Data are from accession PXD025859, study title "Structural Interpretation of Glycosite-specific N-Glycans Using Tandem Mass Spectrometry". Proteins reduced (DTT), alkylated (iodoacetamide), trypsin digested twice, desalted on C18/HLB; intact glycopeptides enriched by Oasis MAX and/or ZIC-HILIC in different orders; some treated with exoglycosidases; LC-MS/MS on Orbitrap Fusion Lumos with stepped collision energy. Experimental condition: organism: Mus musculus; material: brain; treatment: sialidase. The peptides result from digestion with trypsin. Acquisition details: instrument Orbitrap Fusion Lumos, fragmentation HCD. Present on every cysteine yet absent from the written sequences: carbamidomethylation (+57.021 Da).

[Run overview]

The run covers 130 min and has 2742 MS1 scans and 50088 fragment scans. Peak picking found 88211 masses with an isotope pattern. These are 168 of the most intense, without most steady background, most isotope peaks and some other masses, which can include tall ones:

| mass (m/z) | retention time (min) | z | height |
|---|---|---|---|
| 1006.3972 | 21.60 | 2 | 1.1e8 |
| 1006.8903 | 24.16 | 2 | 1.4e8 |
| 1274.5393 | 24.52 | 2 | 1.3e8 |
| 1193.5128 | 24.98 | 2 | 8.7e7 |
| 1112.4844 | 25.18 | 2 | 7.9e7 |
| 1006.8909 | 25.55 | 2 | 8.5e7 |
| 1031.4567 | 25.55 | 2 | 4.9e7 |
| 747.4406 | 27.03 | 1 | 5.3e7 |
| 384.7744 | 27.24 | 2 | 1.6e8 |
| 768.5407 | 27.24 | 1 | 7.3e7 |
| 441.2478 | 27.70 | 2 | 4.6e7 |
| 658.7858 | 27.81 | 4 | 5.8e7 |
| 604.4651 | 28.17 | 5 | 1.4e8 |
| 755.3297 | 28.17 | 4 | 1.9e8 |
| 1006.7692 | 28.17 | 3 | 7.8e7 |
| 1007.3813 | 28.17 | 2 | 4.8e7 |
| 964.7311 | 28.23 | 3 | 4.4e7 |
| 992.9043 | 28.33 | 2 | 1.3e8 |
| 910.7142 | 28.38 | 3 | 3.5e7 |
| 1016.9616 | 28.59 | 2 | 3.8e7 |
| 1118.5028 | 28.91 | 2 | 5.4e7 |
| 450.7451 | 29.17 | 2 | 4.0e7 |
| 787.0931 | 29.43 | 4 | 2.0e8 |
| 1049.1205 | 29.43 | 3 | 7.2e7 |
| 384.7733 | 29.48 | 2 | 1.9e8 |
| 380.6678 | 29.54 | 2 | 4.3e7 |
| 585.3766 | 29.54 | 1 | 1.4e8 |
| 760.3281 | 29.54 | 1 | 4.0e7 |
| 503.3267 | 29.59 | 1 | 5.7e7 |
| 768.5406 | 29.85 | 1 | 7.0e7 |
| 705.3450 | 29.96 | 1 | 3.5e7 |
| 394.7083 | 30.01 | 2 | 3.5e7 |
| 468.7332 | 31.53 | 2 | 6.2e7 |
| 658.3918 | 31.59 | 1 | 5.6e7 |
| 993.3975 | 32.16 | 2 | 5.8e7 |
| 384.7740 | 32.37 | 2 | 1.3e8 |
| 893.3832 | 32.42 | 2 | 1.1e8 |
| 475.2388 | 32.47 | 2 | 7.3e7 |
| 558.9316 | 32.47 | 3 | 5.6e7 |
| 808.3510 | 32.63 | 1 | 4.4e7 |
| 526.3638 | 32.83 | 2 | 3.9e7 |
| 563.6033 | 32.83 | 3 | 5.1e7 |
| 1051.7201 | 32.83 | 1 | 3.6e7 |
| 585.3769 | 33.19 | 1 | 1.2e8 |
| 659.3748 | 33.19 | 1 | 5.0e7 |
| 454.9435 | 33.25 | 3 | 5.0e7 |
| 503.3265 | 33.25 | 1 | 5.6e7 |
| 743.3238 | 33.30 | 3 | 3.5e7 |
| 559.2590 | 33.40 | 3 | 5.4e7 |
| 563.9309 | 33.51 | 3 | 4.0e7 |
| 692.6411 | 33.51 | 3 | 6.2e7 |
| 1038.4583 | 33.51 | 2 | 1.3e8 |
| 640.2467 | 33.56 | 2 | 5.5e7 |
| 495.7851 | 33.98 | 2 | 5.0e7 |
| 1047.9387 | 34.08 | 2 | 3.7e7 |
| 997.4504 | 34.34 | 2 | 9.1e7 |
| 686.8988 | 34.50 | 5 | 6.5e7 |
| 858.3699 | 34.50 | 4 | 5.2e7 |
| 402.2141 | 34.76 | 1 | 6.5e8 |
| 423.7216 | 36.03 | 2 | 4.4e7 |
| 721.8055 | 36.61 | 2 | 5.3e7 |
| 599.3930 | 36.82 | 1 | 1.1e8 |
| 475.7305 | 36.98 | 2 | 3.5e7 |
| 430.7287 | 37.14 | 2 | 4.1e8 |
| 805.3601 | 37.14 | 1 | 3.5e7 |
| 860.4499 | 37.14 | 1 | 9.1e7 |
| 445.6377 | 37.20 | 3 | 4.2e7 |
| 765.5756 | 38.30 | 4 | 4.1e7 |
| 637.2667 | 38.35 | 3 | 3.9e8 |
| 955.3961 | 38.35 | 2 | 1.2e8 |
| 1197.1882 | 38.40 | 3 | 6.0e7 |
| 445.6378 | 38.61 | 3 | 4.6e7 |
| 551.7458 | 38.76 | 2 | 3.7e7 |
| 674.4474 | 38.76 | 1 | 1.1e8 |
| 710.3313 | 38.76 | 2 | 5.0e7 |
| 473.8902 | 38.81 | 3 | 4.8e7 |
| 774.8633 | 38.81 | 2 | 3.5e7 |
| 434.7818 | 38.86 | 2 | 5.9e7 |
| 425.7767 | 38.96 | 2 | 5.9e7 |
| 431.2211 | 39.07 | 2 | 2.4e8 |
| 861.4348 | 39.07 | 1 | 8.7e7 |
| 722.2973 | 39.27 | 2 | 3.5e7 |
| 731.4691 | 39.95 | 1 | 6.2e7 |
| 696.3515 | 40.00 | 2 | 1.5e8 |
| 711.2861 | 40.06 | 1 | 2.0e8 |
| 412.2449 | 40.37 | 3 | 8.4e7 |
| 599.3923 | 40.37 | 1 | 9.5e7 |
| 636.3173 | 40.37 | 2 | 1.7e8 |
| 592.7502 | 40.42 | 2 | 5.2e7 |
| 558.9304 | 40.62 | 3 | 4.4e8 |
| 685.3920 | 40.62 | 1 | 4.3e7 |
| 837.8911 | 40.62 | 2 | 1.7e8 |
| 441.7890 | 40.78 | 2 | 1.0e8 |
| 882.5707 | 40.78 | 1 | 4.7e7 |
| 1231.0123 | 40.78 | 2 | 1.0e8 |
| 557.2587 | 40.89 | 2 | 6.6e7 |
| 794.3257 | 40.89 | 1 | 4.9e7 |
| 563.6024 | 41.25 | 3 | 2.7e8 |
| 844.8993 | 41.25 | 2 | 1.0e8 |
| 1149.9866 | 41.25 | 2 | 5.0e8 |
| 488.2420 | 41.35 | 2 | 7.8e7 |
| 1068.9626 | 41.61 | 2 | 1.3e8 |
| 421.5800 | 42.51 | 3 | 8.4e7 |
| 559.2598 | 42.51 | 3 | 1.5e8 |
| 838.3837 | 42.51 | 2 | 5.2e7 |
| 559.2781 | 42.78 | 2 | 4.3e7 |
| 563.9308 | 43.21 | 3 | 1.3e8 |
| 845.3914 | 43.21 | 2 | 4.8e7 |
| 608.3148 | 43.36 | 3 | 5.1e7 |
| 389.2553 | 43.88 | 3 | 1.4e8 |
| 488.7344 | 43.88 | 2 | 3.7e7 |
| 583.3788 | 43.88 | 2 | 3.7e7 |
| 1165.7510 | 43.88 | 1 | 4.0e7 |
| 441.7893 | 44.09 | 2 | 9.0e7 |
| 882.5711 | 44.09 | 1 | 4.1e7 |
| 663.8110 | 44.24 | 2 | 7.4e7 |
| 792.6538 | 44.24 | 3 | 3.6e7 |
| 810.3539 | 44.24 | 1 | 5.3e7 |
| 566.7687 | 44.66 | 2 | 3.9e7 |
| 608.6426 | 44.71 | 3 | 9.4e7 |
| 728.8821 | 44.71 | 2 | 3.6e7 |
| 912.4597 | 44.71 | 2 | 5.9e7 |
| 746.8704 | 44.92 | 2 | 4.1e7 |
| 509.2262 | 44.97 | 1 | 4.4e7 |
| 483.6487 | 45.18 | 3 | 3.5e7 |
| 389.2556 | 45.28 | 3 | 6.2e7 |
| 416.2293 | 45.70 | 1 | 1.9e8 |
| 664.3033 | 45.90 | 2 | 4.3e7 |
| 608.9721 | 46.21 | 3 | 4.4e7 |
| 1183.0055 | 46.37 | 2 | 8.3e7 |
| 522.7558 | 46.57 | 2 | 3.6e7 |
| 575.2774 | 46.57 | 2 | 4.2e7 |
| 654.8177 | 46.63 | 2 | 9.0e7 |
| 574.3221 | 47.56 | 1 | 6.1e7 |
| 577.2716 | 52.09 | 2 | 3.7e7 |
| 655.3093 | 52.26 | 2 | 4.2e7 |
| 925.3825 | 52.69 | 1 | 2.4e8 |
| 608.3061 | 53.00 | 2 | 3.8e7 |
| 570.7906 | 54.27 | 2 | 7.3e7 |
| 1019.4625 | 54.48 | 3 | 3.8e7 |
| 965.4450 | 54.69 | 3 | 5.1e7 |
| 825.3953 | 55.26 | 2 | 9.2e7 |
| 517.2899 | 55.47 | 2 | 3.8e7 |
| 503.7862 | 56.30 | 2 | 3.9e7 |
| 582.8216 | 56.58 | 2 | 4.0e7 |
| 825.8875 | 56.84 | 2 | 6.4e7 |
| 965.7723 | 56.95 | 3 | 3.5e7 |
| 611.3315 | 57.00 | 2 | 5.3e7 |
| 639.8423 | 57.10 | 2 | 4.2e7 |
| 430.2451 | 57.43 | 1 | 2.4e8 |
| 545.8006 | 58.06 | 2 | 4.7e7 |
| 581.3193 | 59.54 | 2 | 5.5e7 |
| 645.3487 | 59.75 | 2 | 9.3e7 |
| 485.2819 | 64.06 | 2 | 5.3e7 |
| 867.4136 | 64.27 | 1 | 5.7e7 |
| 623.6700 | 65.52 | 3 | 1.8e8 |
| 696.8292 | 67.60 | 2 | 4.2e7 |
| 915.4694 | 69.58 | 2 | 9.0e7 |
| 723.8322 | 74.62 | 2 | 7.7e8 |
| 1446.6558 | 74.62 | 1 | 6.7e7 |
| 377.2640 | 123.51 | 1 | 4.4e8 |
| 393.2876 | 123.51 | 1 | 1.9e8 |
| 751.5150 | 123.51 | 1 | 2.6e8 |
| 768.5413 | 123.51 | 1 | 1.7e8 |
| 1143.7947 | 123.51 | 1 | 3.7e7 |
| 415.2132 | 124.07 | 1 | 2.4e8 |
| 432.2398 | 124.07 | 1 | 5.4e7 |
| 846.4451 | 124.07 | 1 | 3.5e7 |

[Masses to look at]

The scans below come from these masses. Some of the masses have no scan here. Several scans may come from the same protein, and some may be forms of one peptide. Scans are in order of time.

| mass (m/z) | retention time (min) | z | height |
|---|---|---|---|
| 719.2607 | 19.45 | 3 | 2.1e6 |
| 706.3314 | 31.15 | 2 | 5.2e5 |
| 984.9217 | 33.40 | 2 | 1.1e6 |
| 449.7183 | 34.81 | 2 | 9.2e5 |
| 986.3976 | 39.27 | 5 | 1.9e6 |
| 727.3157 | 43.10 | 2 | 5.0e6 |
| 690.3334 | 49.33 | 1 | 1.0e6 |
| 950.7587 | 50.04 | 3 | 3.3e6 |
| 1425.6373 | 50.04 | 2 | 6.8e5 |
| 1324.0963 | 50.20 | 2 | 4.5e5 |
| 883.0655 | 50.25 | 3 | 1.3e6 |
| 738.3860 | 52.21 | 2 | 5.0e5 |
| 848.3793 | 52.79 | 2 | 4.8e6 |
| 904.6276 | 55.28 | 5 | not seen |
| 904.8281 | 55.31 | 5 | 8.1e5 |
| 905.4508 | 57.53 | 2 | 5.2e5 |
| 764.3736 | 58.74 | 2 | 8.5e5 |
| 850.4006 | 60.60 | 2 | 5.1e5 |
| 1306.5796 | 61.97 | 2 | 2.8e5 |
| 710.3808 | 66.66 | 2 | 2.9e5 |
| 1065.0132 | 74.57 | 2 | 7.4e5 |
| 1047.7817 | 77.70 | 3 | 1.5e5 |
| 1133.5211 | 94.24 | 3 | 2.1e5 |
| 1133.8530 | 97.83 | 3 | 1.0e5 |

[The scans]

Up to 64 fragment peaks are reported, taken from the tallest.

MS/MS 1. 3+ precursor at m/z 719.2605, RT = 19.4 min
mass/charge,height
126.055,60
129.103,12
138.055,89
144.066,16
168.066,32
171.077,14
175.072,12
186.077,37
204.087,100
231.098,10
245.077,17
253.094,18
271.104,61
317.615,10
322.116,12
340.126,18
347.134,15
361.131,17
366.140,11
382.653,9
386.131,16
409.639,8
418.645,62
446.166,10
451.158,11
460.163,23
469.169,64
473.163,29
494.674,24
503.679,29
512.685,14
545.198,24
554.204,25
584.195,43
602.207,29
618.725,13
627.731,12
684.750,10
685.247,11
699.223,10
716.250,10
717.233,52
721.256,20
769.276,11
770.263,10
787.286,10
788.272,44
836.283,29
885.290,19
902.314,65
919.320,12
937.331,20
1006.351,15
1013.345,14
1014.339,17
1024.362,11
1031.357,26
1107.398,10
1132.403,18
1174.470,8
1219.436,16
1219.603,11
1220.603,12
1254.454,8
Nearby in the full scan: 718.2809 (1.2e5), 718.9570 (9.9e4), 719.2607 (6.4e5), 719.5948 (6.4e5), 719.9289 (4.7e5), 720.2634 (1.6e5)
Sequences that fit:
1. APTADDDDDDHDDHEDNDK at M+1 0.35
What each peak is:
129.10 y1-H2O
554.20 y9-NH3 2+
1013.35 b10-H2O
1031.36 b10
1107.40 y9-NH3

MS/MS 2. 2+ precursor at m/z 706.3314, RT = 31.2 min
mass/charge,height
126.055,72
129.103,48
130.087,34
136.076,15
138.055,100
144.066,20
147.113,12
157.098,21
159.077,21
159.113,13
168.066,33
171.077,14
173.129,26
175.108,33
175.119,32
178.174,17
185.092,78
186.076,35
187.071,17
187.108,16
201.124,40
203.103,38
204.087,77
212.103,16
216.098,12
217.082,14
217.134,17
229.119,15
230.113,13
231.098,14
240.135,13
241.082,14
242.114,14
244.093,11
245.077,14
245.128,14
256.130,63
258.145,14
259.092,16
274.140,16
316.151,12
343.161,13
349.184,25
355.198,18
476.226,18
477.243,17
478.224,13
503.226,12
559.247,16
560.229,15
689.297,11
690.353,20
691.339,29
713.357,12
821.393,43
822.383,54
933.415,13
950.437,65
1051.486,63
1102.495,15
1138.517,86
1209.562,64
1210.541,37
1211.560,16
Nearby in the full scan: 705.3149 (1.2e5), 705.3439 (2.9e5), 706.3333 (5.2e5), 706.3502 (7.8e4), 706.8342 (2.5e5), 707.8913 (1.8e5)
Sequences that fit:
1. TTASTQMNVQ(+0.98)SSR 0.45
2. TTASTQ(+0.98)MNVQSSR 0.25
3. TTASTQMN(+0.98)VQSSR 0.25
Positional isomers that this scan does not fully resolve.
What each peak is for the leading candidate:
175.11 a2
175.12 y1
185.09 b2-H2O
203.10 b2
256.13 b3-H2O
274.14 b3
316.15 internal-VQ(+0.98)S
343.16 b4-H2O
349.18 y3
478.22 y4
691.34 y6
822.38 y7
933.42 y8-NH3
950.44 y8
1051.49 y9
1138.52 y10
1209.56 y11

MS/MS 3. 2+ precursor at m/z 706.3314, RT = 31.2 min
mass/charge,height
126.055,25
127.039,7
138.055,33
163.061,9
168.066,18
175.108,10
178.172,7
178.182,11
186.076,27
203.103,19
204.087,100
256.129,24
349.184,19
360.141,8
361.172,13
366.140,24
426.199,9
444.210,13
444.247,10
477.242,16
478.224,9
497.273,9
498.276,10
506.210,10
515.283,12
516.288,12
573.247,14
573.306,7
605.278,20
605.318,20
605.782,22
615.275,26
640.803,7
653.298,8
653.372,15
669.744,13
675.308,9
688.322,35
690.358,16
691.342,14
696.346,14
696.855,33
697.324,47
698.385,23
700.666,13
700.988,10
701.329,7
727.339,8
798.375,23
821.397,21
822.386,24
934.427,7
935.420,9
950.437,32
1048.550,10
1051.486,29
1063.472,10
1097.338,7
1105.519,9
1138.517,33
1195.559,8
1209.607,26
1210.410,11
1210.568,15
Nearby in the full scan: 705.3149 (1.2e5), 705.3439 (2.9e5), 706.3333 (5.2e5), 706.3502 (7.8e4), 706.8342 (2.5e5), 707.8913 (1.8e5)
Sequences that fit:
1. TTASTQ(+0.98)MNVQSSR 0.80
2. TTASTQMNVQ(+0.98)SSR 0.10
3. TTASTQMN(+0.98)VQSSR 0.05
Positional isomers that this scan does not fully resolve.
What each peak is for the leading candidate:
175.11 a2
203.10 b2
256.13 b3-H2O
349.18 y3
361.17 b4
444.21 b5-H2O
477.24 y4
573.25 b6-H2O
605.28 y11 2+
605.78 y11 2+ isotope
690.36 y6
697.32 prec-H2O 2+
821.40 y7
935.42 b9
950.44 y8
1051.49 y9
1063.47 b10
1138.52 y10

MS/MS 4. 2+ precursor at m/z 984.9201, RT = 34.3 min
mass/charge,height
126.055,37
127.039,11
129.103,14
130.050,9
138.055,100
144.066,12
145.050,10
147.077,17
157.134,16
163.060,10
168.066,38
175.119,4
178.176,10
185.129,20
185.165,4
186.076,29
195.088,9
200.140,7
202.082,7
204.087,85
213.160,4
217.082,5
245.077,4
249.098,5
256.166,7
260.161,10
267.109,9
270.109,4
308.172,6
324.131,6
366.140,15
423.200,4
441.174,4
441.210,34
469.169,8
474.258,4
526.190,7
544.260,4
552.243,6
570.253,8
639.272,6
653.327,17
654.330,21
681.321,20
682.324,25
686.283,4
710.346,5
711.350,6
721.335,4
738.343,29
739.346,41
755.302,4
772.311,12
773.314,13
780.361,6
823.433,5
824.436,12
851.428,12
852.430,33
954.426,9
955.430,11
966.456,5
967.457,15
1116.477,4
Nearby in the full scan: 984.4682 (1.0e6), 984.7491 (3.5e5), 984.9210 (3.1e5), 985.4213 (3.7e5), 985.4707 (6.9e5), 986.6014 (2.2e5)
Sequences that fit: unassigned

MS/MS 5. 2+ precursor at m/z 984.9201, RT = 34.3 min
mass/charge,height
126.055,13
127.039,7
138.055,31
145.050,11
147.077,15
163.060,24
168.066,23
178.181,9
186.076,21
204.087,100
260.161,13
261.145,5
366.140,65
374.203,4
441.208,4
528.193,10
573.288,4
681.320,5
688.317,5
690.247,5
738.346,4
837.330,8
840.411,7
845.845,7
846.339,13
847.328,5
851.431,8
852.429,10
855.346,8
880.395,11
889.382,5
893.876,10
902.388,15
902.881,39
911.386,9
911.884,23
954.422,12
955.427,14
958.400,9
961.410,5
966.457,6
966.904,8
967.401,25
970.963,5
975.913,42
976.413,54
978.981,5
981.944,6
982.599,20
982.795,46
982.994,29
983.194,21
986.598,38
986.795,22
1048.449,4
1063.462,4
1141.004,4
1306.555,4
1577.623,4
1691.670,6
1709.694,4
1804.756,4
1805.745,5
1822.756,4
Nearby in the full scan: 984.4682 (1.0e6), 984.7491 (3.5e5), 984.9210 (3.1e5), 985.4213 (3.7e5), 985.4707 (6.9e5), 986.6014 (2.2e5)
Sequences that fit:
1. ALASETN(+0.98)GTDSN(+0.98)GSNSSNIQ 0.55
2. ALASETN(+0.98)GTDSNGSN(+0.98)SSNIQ 0.35
Positional isomers that this scan does not fully resolve.
What each peak is for the leading candidate:
147.08 y1
260.16 y2
374.20 y3
573.29 b6
688.32 b7
961.41 b10
975.91 prec-H2O 2+
976.41 prec-NH3 2+
1048.45 b11
1577.62 b17-H2O
1691.67 b18-H2O
1709.69 b18
1804.76 b19-H2O
1805.75 b19-NH3
1822.76 b19

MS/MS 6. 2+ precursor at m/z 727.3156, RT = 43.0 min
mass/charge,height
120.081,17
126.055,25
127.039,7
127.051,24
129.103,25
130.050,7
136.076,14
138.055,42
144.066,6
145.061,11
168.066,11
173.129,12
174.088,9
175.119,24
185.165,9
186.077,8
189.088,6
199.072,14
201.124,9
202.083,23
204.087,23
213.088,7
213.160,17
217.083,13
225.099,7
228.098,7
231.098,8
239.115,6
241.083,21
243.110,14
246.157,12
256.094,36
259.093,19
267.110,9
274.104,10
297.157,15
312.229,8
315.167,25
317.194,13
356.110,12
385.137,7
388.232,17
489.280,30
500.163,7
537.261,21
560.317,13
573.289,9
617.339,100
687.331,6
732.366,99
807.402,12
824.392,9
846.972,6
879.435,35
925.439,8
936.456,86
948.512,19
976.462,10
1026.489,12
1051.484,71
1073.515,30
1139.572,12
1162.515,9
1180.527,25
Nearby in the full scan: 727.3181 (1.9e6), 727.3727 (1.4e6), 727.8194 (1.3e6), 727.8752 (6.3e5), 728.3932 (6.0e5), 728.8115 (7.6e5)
Sequences that fit:
1. GSEEDGFDGATAAAR 0.99
What each peak is:
120.08 immonium F
127.05 b2-H2O
145.06 b2
175.12 y1
189.09 internal-SE-CO
199.07 internal-SE-H2O
217.08 internal-SE
231.10 internal-EE-CO
241.08 internal-EE-H2O
246.16 y2
256.09 b3-H2O
259.09 internal-EE
274.10 b3
315.17 internal-ATAA
317.19 y3
385.14 b4-H2O
388.23 y4
489.28 y5
500.16 b5-H2O
560.32 y6
617.34 y7
732.37 y8
879.44 y9
936.46 y10
1051.48 y11
1162.52 y12-H2O
1180.53 y12

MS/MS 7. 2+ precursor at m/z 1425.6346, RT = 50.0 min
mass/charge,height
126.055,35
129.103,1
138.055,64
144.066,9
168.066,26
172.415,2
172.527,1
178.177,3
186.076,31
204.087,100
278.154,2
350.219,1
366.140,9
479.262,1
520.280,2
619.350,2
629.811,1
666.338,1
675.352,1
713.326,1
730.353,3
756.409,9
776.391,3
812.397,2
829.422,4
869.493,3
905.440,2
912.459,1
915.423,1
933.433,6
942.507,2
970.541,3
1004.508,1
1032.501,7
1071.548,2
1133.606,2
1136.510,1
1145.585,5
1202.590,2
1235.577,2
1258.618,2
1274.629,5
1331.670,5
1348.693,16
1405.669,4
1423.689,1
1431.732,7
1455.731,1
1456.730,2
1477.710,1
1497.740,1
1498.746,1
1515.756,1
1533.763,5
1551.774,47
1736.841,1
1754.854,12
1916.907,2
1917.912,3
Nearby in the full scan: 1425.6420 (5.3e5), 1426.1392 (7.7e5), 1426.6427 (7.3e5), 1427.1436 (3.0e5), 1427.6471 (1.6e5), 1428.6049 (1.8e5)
Sequences that fit:
1. TN(+1501.56)YTLHVIEMK 0.90
What each peak is:
129.10 y1-H2O
138.06 ox HexNAc fragment
144.07 ox HexNAc fragment
168.07 ox HexNAc-2H2O
186.08 ox HexNAc-H2O
204.09 ox HexNAc
278.15 y2
350.22 internal-LHV
366.14 ox HexHexNAc
479.26 internal-HVIE
520.28 y4
619.35 y5
713.33 b6-NH3
730.35 b6
756.41 y6
776.39 Y1 2+
812.40 b7-NH3
829.42 b7
869.49 y7
942.51 b8
970.54 y8
1071.55 b9
1133.61 y9
1202.59 b10
1348.69 Y0
1551.77 Y1
1754.85 Y2
1916.91 Y3
1917.91 Y3 isotope

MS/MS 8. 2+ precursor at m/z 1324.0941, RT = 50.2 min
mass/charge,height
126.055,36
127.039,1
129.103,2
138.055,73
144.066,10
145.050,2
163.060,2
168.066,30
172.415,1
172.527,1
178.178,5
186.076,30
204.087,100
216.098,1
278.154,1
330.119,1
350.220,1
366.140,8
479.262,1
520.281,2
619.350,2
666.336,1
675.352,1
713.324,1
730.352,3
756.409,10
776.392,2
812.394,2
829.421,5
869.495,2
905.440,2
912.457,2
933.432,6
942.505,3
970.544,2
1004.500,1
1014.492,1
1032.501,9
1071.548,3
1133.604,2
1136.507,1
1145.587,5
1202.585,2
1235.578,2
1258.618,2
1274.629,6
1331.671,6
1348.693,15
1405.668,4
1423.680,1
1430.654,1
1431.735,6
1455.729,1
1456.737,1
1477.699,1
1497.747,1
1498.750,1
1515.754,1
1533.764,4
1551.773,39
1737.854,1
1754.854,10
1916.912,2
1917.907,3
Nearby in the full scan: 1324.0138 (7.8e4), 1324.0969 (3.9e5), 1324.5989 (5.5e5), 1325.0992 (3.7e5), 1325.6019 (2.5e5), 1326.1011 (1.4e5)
Sequences that fit:
1. TN(+1298.48)YTLHVIEMK 0.90
What each peak is:
129.10 y1-H2O
138.06 ox HexNAc fragment
144.07 ox HexNAc fragment
168.07 ox HexNAc-2H2O
186.08 ox HexNAc-H2O
204.09 ox HexNAc
216.10 b2
278.15 y2
350.22 internal-LHV
366.14 ox HexHexNAc
479.26 internal-HVIE
520.28 y4
619.35 y5
713.32 b6-NH3
730.35 b6
756.41 y6
776.39 Y1 2+
812.39 b7-NH3
829.42 b7
869.50 y7
942.51 b8
970.54 y8
1071.55 b9
1133.60 y9
1202.59 b10
1348.69 Y0
1551.77 Y1
1754.85 Y2
1916.91 Y3
1917.91 Y3 isotope

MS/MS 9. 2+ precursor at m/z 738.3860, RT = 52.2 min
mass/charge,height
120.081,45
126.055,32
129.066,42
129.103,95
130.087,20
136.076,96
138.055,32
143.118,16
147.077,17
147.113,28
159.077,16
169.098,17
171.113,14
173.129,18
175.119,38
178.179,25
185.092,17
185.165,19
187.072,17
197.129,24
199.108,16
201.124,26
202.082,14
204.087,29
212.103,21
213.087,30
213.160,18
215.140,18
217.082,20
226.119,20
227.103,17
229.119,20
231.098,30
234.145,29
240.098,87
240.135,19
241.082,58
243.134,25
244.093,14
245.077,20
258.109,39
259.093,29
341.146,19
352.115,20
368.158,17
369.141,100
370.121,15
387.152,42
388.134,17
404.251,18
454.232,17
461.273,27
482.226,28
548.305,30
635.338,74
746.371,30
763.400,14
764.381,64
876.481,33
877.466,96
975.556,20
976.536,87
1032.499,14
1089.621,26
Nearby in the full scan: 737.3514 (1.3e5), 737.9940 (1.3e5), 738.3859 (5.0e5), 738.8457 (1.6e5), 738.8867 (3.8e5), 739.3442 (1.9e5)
Sequences that fit:
1. EQQ(+0.98)IVIQ(+0.98)SSGGLSK 0.95
What each peak is:
129.10 y1-H2O
130.09 y1-NH3
143.12 internal-GL-CO
147.11 y1
171.11 internal-GL
173.13 internal-LS-CO
185.17 internal-IV-CO
201.12 internal-LS
202.08 internal-SGG
213.16 internal-IV
215.14 internal-Q(+0.98)I-CO
217.08 internal-Q(+0.98)S
234.15 y2
240.10 b2-H2O
241.08 b2-NH3
243.13 internal-Q(+0.98)I
258.11 b2
369.14 b3-H2O
370.12 b3-NH3
387.15 b3
404.25 y4
461.27 y5
482.23 b4-H2O
548.31 y6
635.34 y7
746.37 y8-H2O
764.38 y8
877.47 y9
976.54 y10
1089.62 y11

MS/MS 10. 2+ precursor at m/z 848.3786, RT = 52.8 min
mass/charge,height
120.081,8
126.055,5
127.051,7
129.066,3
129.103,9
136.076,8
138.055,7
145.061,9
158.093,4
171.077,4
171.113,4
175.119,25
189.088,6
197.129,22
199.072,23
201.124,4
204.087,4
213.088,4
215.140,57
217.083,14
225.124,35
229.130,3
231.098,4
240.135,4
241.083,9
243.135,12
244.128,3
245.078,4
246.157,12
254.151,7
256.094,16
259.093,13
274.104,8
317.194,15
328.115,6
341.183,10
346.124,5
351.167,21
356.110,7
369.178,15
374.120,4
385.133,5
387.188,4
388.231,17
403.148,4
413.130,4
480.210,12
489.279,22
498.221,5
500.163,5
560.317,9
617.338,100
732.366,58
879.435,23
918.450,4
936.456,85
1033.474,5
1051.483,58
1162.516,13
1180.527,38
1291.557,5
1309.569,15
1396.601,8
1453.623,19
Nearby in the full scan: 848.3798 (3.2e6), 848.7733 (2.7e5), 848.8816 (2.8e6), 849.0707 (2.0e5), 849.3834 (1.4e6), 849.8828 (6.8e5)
Relative to scan 6, this peptide measures about 242.13 Da heavier. Shared peaks include that scan's y5, y6, y7, y8, y9, y10, y11 and y12. Shifted by that mass: that scan's b2 to 387.19 (b4 here).
Sequences that fit:
1. ELGSEEDGFDGATAAAR 0.99
What each peak is:
120.08 immonium F
127.05 internal-GS-H2O
129.07 internal-GA
145.06 internal-GS
158.09 y1-NH3
171.11 internal-LG
175.12 y1
189.09 internal-SE-CO
199.07 internal-SE-H2O
215.14 a2
217.08 internal-SE
225.12 b2-H2O
229.13 y2-NH3
231.10 internal-EE-CO
241.08 internal-EE-H2O
243.14 b2
244.13 internal-ATA
245.08 internal-ED
246.16 y2
256.09 internal-GSE-H2O
259.09 internal-EE
274.10 internal-GSE
317.19 y3
328.12 internal-SEE-H2O
346.12 internal-SEE
356.11 internal-EED-H2O
369.18 b4-H2O
374.12 internal-EED
387.19 b4
388.23 y4
403.15 internal-GSEE
489.28 y5
498.22 b5-H2O
560.32 y6
617.34 y7
732.37 y8
879.44 y9
918.45 y10-H2O
936.46 y10
1033.47 y11-H2O
1051.48 y11
1162.52 y12-H2O
1180.53 y12
1291.56 y13-H2O
1309.57 y13
1396.60 y14
1453.62 y15

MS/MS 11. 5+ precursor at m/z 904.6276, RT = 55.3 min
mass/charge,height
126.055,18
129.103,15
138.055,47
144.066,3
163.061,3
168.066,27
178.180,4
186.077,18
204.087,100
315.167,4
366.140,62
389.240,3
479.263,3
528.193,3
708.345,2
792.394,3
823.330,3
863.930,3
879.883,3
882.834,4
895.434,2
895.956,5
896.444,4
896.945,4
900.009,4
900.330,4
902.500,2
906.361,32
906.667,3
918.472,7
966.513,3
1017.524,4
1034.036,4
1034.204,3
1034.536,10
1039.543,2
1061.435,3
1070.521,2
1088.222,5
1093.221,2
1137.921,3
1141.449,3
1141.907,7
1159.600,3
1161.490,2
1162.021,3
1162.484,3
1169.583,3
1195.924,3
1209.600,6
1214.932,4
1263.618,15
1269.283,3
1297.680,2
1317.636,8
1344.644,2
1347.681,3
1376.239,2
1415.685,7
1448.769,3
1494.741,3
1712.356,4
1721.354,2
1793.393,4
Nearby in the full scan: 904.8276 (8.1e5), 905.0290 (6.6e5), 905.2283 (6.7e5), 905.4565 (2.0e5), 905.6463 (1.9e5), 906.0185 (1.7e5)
Sequences that fit: no peptide assigned

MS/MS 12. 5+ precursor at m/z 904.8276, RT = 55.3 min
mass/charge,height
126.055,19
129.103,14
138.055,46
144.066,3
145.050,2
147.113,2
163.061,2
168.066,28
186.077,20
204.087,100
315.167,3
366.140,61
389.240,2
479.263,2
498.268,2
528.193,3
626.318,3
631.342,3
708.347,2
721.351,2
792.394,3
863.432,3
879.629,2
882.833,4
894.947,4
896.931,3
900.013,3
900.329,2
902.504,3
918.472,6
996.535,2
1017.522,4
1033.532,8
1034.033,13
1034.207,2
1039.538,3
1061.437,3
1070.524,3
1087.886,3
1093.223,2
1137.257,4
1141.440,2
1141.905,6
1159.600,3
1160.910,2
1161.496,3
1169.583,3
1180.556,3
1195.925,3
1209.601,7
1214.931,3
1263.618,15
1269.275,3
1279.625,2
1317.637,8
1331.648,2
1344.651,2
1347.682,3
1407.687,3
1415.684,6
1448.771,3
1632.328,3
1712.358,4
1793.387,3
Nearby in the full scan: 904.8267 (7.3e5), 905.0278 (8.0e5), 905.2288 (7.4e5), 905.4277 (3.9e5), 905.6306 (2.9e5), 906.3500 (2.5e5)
Sequences that fit:
1. N(+1825.66)TTIPTKKSQVFSTAADGQTQVEIK at M+2 0.90
What each peak is:
129.10 y1-H2O
138.06 ox HexNAc fragment
144.07 ox HexNAc fragment
147.11 y1
168.07 ox HexNAc-2H2O
186.08 ox HexNAc-H2O
204.09 ox HexNAc
315.17 internal-SQV
366.14 ox HexHexNAc
389.24 y3
528.19 ox Hex2HexNAc
896.93 Y5 4+
902.50 y8
1017.52 y9
1033.53 Y2 3+
1159.60 y11
1347.68 y13

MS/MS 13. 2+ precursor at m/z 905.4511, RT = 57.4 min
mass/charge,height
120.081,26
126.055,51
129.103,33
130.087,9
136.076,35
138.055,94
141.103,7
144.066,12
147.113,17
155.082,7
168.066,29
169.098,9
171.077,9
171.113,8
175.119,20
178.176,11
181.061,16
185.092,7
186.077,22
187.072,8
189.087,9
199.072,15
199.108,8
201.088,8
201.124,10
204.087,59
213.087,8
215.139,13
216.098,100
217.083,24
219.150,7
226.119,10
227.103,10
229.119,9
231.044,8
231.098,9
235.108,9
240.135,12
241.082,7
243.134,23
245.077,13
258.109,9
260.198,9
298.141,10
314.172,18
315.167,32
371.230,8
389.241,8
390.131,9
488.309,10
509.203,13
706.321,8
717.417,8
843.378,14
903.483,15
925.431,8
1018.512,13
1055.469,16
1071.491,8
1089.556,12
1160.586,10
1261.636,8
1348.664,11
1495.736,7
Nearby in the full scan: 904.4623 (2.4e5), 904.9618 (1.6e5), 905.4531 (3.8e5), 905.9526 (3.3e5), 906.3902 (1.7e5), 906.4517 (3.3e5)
Sequences that fit:
1. SQVFSTAADGQ(+0.98)TQVEIK 0.95
What each peak is:
120.08 immonium F
129.10 y1-H2O
130.09 y1-NH3
147.11 y1
199.07 b2-NH3
216.10 b2
258.11 internal-AAD
260.20 y2
298.14 b3-NH3
315.17 b3
371.23 y3-H2O
389.24 y3
488.31 y4
717.42 y6
903.48 y8
1018.51 y9
1089.56 y10
1160.59 y11
1261.64 y12
1348.66 y13
1495.74 y14

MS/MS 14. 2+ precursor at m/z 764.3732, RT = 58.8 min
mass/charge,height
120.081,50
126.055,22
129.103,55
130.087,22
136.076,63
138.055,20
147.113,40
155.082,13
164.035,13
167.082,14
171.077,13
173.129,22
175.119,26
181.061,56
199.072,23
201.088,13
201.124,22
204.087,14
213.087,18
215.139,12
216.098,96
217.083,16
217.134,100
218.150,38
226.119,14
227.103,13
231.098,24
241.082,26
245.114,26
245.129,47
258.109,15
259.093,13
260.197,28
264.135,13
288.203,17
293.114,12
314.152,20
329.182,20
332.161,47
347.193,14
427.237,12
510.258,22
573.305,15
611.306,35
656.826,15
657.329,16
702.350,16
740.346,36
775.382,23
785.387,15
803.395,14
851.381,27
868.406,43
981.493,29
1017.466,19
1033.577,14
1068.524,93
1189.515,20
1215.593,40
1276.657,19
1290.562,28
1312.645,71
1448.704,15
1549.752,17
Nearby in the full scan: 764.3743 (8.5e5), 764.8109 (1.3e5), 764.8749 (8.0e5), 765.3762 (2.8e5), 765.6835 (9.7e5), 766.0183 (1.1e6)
Sequences that fit:
1. SQPFSLQETYEAK 0.99
What each peak is:
120.08 immonium F
129.10 y1-H2O
130.09 y1-NH3
136.08 immonium Y
147.11 y1
199.07 b2-NH3
201.09 internal-EA
201.12 y2-NH3
213.09 internal-ET-H2O
216.10 b2
217.13 internal-PF-CO
218.15 y2
226.12 internal-QP
231.10 internal-ET
245.13 internal-PF
258.11 internal-QE
293.11 internal-YE
314.15 internal-PFS-H2O
329.18 y3-H2O
332.16 internal-PFS
347.19 y3
510.26 y4
573.31 internal-PFSLQ
611.31 y5
656.83 y11 2+
657.33 y11 2+ isotope
702.35 internal-PFSLQE
740.35 y6
851.38 y7-NH3
868.41 y7
981.49 y8
1068.52 y9
1215.59 y10
1312.65 y11

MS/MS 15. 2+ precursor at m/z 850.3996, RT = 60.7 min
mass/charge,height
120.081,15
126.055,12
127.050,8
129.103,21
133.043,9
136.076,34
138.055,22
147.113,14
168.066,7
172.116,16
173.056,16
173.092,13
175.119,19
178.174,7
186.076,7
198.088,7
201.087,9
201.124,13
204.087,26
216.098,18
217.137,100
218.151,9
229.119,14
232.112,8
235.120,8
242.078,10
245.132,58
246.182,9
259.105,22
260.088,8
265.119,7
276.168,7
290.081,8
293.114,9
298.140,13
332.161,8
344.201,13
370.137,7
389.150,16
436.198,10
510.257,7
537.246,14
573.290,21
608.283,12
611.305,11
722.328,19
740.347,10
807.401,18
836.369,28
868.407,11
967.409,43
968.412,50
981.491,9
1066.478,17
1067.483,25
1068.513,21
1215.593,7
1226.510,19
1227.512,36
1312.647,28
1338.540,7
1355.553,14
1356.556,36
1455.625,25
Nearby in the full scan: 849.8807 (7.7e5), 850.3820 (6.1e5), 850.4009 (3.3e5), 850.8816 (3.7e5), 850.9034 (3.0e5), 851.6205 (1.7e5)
Compared with scan 14, the neutral mass is about 172.05 Da heavier. The peaks in common include scan 14's y4, y5, y6, y7, y8, y9, y10 and y11.
Sequences that fit:
1. GDSQPFSLQETYEAK 0.99
What each peak is:
120.08 immonium F
129.10 y1-H2O
136.08 immonium Y
147.11 y1
173.06 b2
201.12 y2-NH3
218.15 y2
242.08 b3-H2O
260.09 b3
332.16 internal-PFS
370.14 b4-H2O
510.26 y4
611.31 y5
740.35 y6
868.41 y7
981.49 y8
1068.51 y9
1215.59 y10
1312.65 y11

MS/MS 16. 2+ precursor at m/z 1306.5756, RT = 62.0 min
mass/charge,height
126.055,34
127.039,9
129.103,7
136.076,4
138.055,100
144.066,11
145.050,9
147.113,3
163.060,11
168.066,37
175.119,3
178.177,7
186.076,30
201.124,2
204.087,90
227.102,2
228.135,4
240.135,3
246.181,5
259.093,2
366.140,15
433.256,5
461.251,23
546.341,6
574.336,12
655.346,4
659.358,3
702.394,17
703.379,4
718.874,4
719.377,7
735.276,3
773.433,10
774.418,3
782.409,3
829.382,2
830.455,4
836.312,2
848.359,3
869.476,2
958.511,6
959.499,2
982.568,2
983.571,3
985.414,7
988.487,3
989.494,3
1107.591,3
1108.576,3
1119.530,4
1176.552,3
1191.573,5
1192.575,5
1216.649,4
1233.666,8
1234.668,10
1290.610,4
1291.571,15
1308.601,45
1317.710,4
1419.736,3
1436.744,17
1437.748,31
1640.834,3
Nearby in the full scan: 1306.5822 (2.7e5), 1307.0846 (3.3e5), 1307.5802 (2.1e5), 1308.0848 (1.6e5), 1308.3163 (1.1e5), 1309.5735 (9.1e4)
Sequences that fit:
1. HN(+1378.48)LTIFFDVK 0.90
What each peak is:
129.10 y1-H2O
138.06 ox HexNAc fragment
144.07 ox HexNAc fragment
147.11 y1
168.07 ox HexNAc-2H2O
186.08 ox HexNAc-H2O
204.09 ox HexNAc
228.14 internal-NL
246.18 y2
366.14 ox HexHexNAc
655.35 y5
718.87 Y1 2+
719.38 Y1 2+ isotope
869.48 y7
982.57 y8
988.49 b8
1233.67 Y0
1234.67 Y0 isotope
1436.74 Y1

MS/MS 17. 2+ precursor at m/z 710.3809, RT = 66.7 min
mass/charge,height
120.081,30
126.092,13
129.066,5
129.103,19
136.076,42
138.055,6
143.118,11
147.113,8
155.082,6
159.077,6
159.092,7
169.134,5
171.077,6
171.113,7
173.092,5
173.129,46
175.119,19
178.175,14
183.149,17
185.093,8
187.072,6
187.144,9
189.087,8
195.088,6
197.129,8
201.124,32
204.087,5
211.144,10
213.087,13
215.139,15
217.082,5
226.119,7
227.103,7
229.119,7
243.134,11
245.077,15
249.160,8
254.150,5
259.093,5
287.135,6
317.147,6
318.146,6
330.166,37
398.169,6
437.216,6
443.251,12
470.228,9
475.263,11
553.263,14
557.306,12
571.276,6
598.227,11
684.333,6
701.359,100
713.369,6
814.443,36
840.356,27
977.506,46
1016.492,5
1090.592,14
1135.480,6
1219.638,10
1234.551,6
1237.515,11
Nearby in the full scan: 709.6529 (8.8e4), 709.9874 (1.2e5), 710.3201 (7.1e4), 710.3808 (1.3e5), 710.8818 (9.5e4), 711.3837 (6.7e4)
Sequences that fit:
1. SIEIYIPEAQTR 0.99
What each peak is:
136.08 immonium Y
173.13 a2
175.12 y1
183.15 internal-IP-CO
201.12 b2
211.14 internal-IP
215.14 internal-IE-CO
227.10 internal-PE
243.13 internal-IE
330.17 b3
443.25 b4
475.26 y4
684.33 y6-NH3
701.36 y6
814.44 y7
977.51 y8
1090.59 y9
1219.64 y10

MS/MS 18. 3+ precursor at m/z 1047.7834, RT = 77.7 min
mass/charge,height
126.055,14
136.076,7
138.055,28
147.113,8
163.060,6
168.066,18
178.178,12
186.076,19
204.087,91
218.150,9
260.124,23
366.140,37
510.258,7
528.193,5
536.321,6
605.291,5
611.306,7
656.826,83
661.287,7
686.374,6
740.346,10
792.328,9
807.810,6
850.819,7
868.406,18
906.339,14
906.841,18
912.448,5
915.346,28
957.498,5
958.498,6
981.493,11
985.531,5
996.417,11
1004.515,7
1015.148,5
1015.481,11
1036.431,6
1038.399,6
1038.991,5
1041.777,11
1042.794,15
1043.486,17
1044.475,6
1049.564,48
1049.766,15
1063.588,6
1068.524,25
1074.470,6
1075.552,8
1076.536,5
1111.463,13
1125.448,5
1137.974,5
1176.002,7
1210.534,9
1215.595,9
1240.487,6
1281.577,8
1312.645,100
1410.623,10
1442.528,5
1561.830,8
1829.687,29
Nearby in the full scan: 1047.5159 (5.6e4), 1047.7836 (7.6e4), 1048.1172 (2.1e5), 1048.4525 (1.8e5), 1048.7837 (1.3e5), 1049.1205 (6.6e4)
Sequences that fit: not identified

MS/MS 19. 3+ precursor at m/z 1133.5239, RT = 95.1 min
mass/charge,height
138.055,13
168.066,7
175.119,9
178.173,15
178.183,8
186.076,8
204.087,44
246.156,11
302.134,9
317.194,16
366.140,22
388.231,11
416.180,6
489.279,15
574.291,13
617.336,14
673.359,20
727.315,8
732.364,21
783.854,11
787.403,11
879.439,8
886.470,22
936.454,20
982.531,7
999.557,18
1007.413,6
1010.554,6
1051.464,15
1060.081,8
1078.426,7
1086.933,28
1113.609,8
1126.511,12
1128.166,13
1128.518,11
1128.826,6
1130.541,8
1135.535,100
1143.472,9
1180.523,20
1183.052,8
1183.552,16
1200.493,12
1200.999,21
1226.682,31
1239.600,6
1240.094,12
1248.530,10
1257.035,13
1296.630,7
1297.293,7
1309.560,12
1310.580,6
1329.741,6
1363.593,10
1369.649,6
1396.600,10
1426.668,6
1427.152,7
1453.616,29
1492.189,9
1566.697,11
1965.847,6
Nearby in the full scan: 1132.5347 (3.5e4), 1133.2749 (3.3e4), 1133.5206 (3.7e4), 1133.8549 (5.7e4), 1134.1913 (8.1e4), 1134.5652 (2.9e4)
Relative to scan 10, the neutral mass is about 1702.81 Da heavier. The peaks in common include that scan's y7, y8, y9, y10, y12, y13, y14 and y15.
Sequences that fit:
1. VTEMLVNVLNICSDDELGSEEDGFDGATAAAR 0.99
What each peak is:
175.12 y1
246.16 y2
317.19 y3
388.23 y4
489.28 y5
574.29 b5
617.34 y7
673.36 b6
727.32 y15 2+
732.36 y8
783.85 y16 2+
787.40 b7
879.44 y9
886.47 b8
936.45 y10
982.53 b9-NH3
999.56 b9
1078.43 y21-NH3 2+
1086.93 y21 2+
1113.61 b10
1143.47 y22 2+
1180.52 y12
1200.49 y23 2+
1201.00 y23 2+ isotope
1226.68 b11
1248.53 y24-NH3 2+
1257.04 y24 2+
1309.56 y13
1363.59 y26 2+
1396.60 y14
1453.62 y15
1566.70 y16

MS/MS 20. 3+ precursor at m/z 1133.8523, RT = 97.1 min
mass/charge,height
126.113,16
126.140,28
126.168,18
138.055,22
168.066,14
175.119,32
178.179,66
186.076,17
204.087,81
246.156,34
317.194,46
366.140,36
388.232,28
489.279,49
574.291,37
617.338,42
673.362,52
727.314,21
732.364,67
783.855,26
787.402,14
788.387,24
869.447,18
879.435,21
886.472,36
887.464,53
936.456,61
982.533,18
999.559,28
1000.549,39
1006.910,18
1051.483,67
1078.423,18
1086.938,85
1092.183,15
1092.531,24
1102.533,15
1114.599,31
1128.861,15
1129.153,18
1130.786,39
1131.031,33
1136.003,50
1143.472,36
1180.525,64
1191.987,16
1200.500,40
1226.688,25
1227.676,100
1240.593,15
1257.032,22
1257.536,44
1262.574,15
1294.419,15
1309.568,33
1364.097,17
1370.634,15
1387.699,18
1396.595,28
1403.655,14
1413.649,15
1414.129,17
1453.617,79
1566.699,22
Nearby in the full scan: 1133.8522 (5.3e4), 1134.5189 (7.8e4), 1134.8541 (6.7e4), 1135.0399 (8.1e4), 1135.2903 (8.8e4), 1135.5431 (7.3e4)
Against scan 19, this peptide measures about 0.99 Da heavier. The peaks in common include scan 19's y13, y14, y15, y15 2+, y16, y16 2+, y21 2+ and y22 2+. Shifted by that mass, divided by the ion's charge: that scan's b11 to 1227.68, y24 2+ to 1257.54, y26 2+ to 1364.10.
Sequences that fit:
1. VTEMLVNVLN(+0.98)ICSDDELGSEEDGFDGATAAAR 0.70
2. VTEMLVNVLNICSDDELGSEEDGFDGATAAAR at M+1 0.15
3. VTEMLVN(+0.98)VLNICSDDELGSEEDGFDGATAAAR 0.10
What each peak is for the leading candidate:
175.12 y1
246.16 y2
317.19 y3
388.23 y4
489.28 y5
574.29 b5
617.34 y7
673.36 b6
727.31 y15 2+
732.36 y8
783.86 y16 2+
787.40 b7
869.45 b8-NH3
879.44 y9
886.47 b8
936.46 y10
982.53 b9-NH3
999.56 b9
1051.48 y11
1078.42 y21-NH3 2+
1086.94 y21 2+
1143.47 y22 2+
1180.53 y12
1191.99 y23-H2O 2+
1227.68 b11
1257.54 y24 2+
1309.57 y13
1364.10 y26 2+
1387.70 b12
1396.60 y14
1453.62 y15
1566.70 y16

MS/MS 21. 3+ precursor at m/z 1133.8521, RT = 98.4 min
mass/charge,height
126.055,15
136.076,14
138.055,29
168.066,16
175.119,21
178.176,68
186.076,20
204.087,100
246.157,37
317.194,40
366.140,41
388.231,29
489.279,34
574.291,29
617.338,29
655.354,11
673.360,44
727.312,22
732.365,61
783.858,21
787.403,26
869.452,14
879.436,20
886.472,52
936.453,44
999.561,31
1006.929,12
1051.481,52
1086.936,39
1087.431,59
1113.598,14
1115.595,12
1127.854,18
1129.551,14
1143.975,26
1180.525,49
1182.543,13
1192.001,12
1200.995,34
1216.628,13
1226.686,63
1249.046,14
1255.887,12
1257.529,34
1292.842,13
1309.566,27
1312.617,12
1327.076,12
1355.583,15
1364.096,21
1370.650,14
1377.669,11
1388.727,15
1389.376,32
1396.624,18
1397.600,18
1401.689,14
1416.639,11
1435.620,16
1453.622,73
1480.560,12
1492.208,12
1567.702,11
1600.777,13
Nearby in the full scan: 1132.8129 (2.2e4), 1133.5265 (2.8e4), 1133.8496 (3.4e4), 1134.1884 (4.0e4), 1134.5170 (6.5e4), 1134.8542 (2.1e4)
Sequences that fit: none found

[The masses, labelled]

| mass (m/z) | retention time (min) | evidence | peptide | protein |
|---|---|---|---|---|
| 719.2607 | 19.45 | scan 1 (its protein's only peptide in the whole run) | APTADDDDDDHDDHEDNDK at M+1 (only a guess) | NOL4L, if the peptide is right (rests on one peptide) |
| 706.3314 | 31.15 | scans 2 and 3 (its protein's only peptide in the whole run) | TTASTQ(+0.98)MNVQSSR (site uncertain) | Kif21a (or a close relative) (rests on one peptide) |
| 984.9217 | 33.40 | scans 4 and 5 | ALASETN(+0.98)GTDSN(+0.98)GSNSSNIQ (site uncertain) | Ppp3ca |
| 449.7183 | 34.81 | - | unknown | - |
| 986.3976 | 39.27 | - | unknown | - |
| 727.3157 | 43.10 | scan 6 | GSEEDGFDGATAAAR | Ppp3ca (or a close relative) |
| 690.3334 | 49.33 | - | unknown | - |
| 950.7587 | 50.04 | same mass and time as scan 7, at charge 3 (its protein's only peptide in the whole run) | TN(+1501.56)YTLHVIEMK | Gria1 (rests on one peptide) |
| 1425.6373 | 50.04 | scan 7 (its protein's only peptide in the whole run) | TN(+1501.56)YTLHVIEMK | Gria1 (rests on one peptide) |
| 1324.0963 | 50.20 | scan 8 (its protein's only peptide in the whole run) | TN(+1298.48)YTLHVIEMK | Gria1 (rests on one peptide) |
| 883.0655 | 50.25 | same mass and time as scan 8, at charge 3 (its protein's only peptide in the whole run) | TN(+1298.48)YTLHVIEMK | Gria1 (rests on one peptide) |
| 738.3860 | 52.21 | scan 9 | EQQ(+0.98)IVIQ(+0.98)SSGGLSK | Hspa9 |
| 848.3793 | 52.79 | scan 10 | ELGSEEDGFDGATAAAR | Ppp3ca (or a close relative) |
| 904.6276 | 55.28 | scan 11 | unknown | - |
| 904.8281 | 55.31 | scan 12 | N(+1825.66)TTIPTKKSQVFSTAADGQTQVEIK at M+2 | Hspa9 |
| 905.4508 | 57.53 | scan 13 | SQVFSTAADGQ(+0.98)TQVEIK | Hspa9 |
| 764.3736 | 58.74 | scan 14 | SQPFSLQETYEAK | Septin8 |
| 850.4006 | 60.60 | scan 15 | GDSQPFSLQETYEAK | Septin8 |
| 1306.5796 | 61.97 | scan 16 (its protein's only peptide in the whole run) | HN(+1378.48)LTIFFDVK | Gde1 (rests on one peptide) |
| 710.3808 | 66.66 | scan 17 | SIEIYIPEAQTR | Dlgap2 (or a close relative) |
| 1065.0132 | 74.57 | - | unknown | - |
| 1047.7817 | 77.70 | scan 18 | unknown | - |
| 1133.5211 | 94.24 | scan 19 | VTEMLVNVLNICSDDELGSEEDGFDGATAAAR | Ppp3ca |
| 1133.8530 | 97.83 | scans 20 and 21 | VTEMLVNVLN(+0.98)ICSDDELGSEEDGFDGATAAAR (modification uncertain) | Ppp3ca |

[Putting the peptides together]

- Scans 5, 6, 10, 19 and 20: 4 peptides of Protein phosphatase 3 catalytic subunit alpha (Ppp3ca, P63328). These scans cover residues 361-392 and 502-521 of its 521 residues. 2 of the peptides could also come from a close relative.
- Scans 9, 12 and 13: 3 peptides of Stress-70 protein, mitochondrial (Hspa9, P38647). These scans cover residues 461-485 and 542-555 of its 679 residues.
- Scans 14 and 15: 2 peptides of Septin-8 (Septin8, Q8CHH9). These scans cover residues 315-329 of its 429 residues.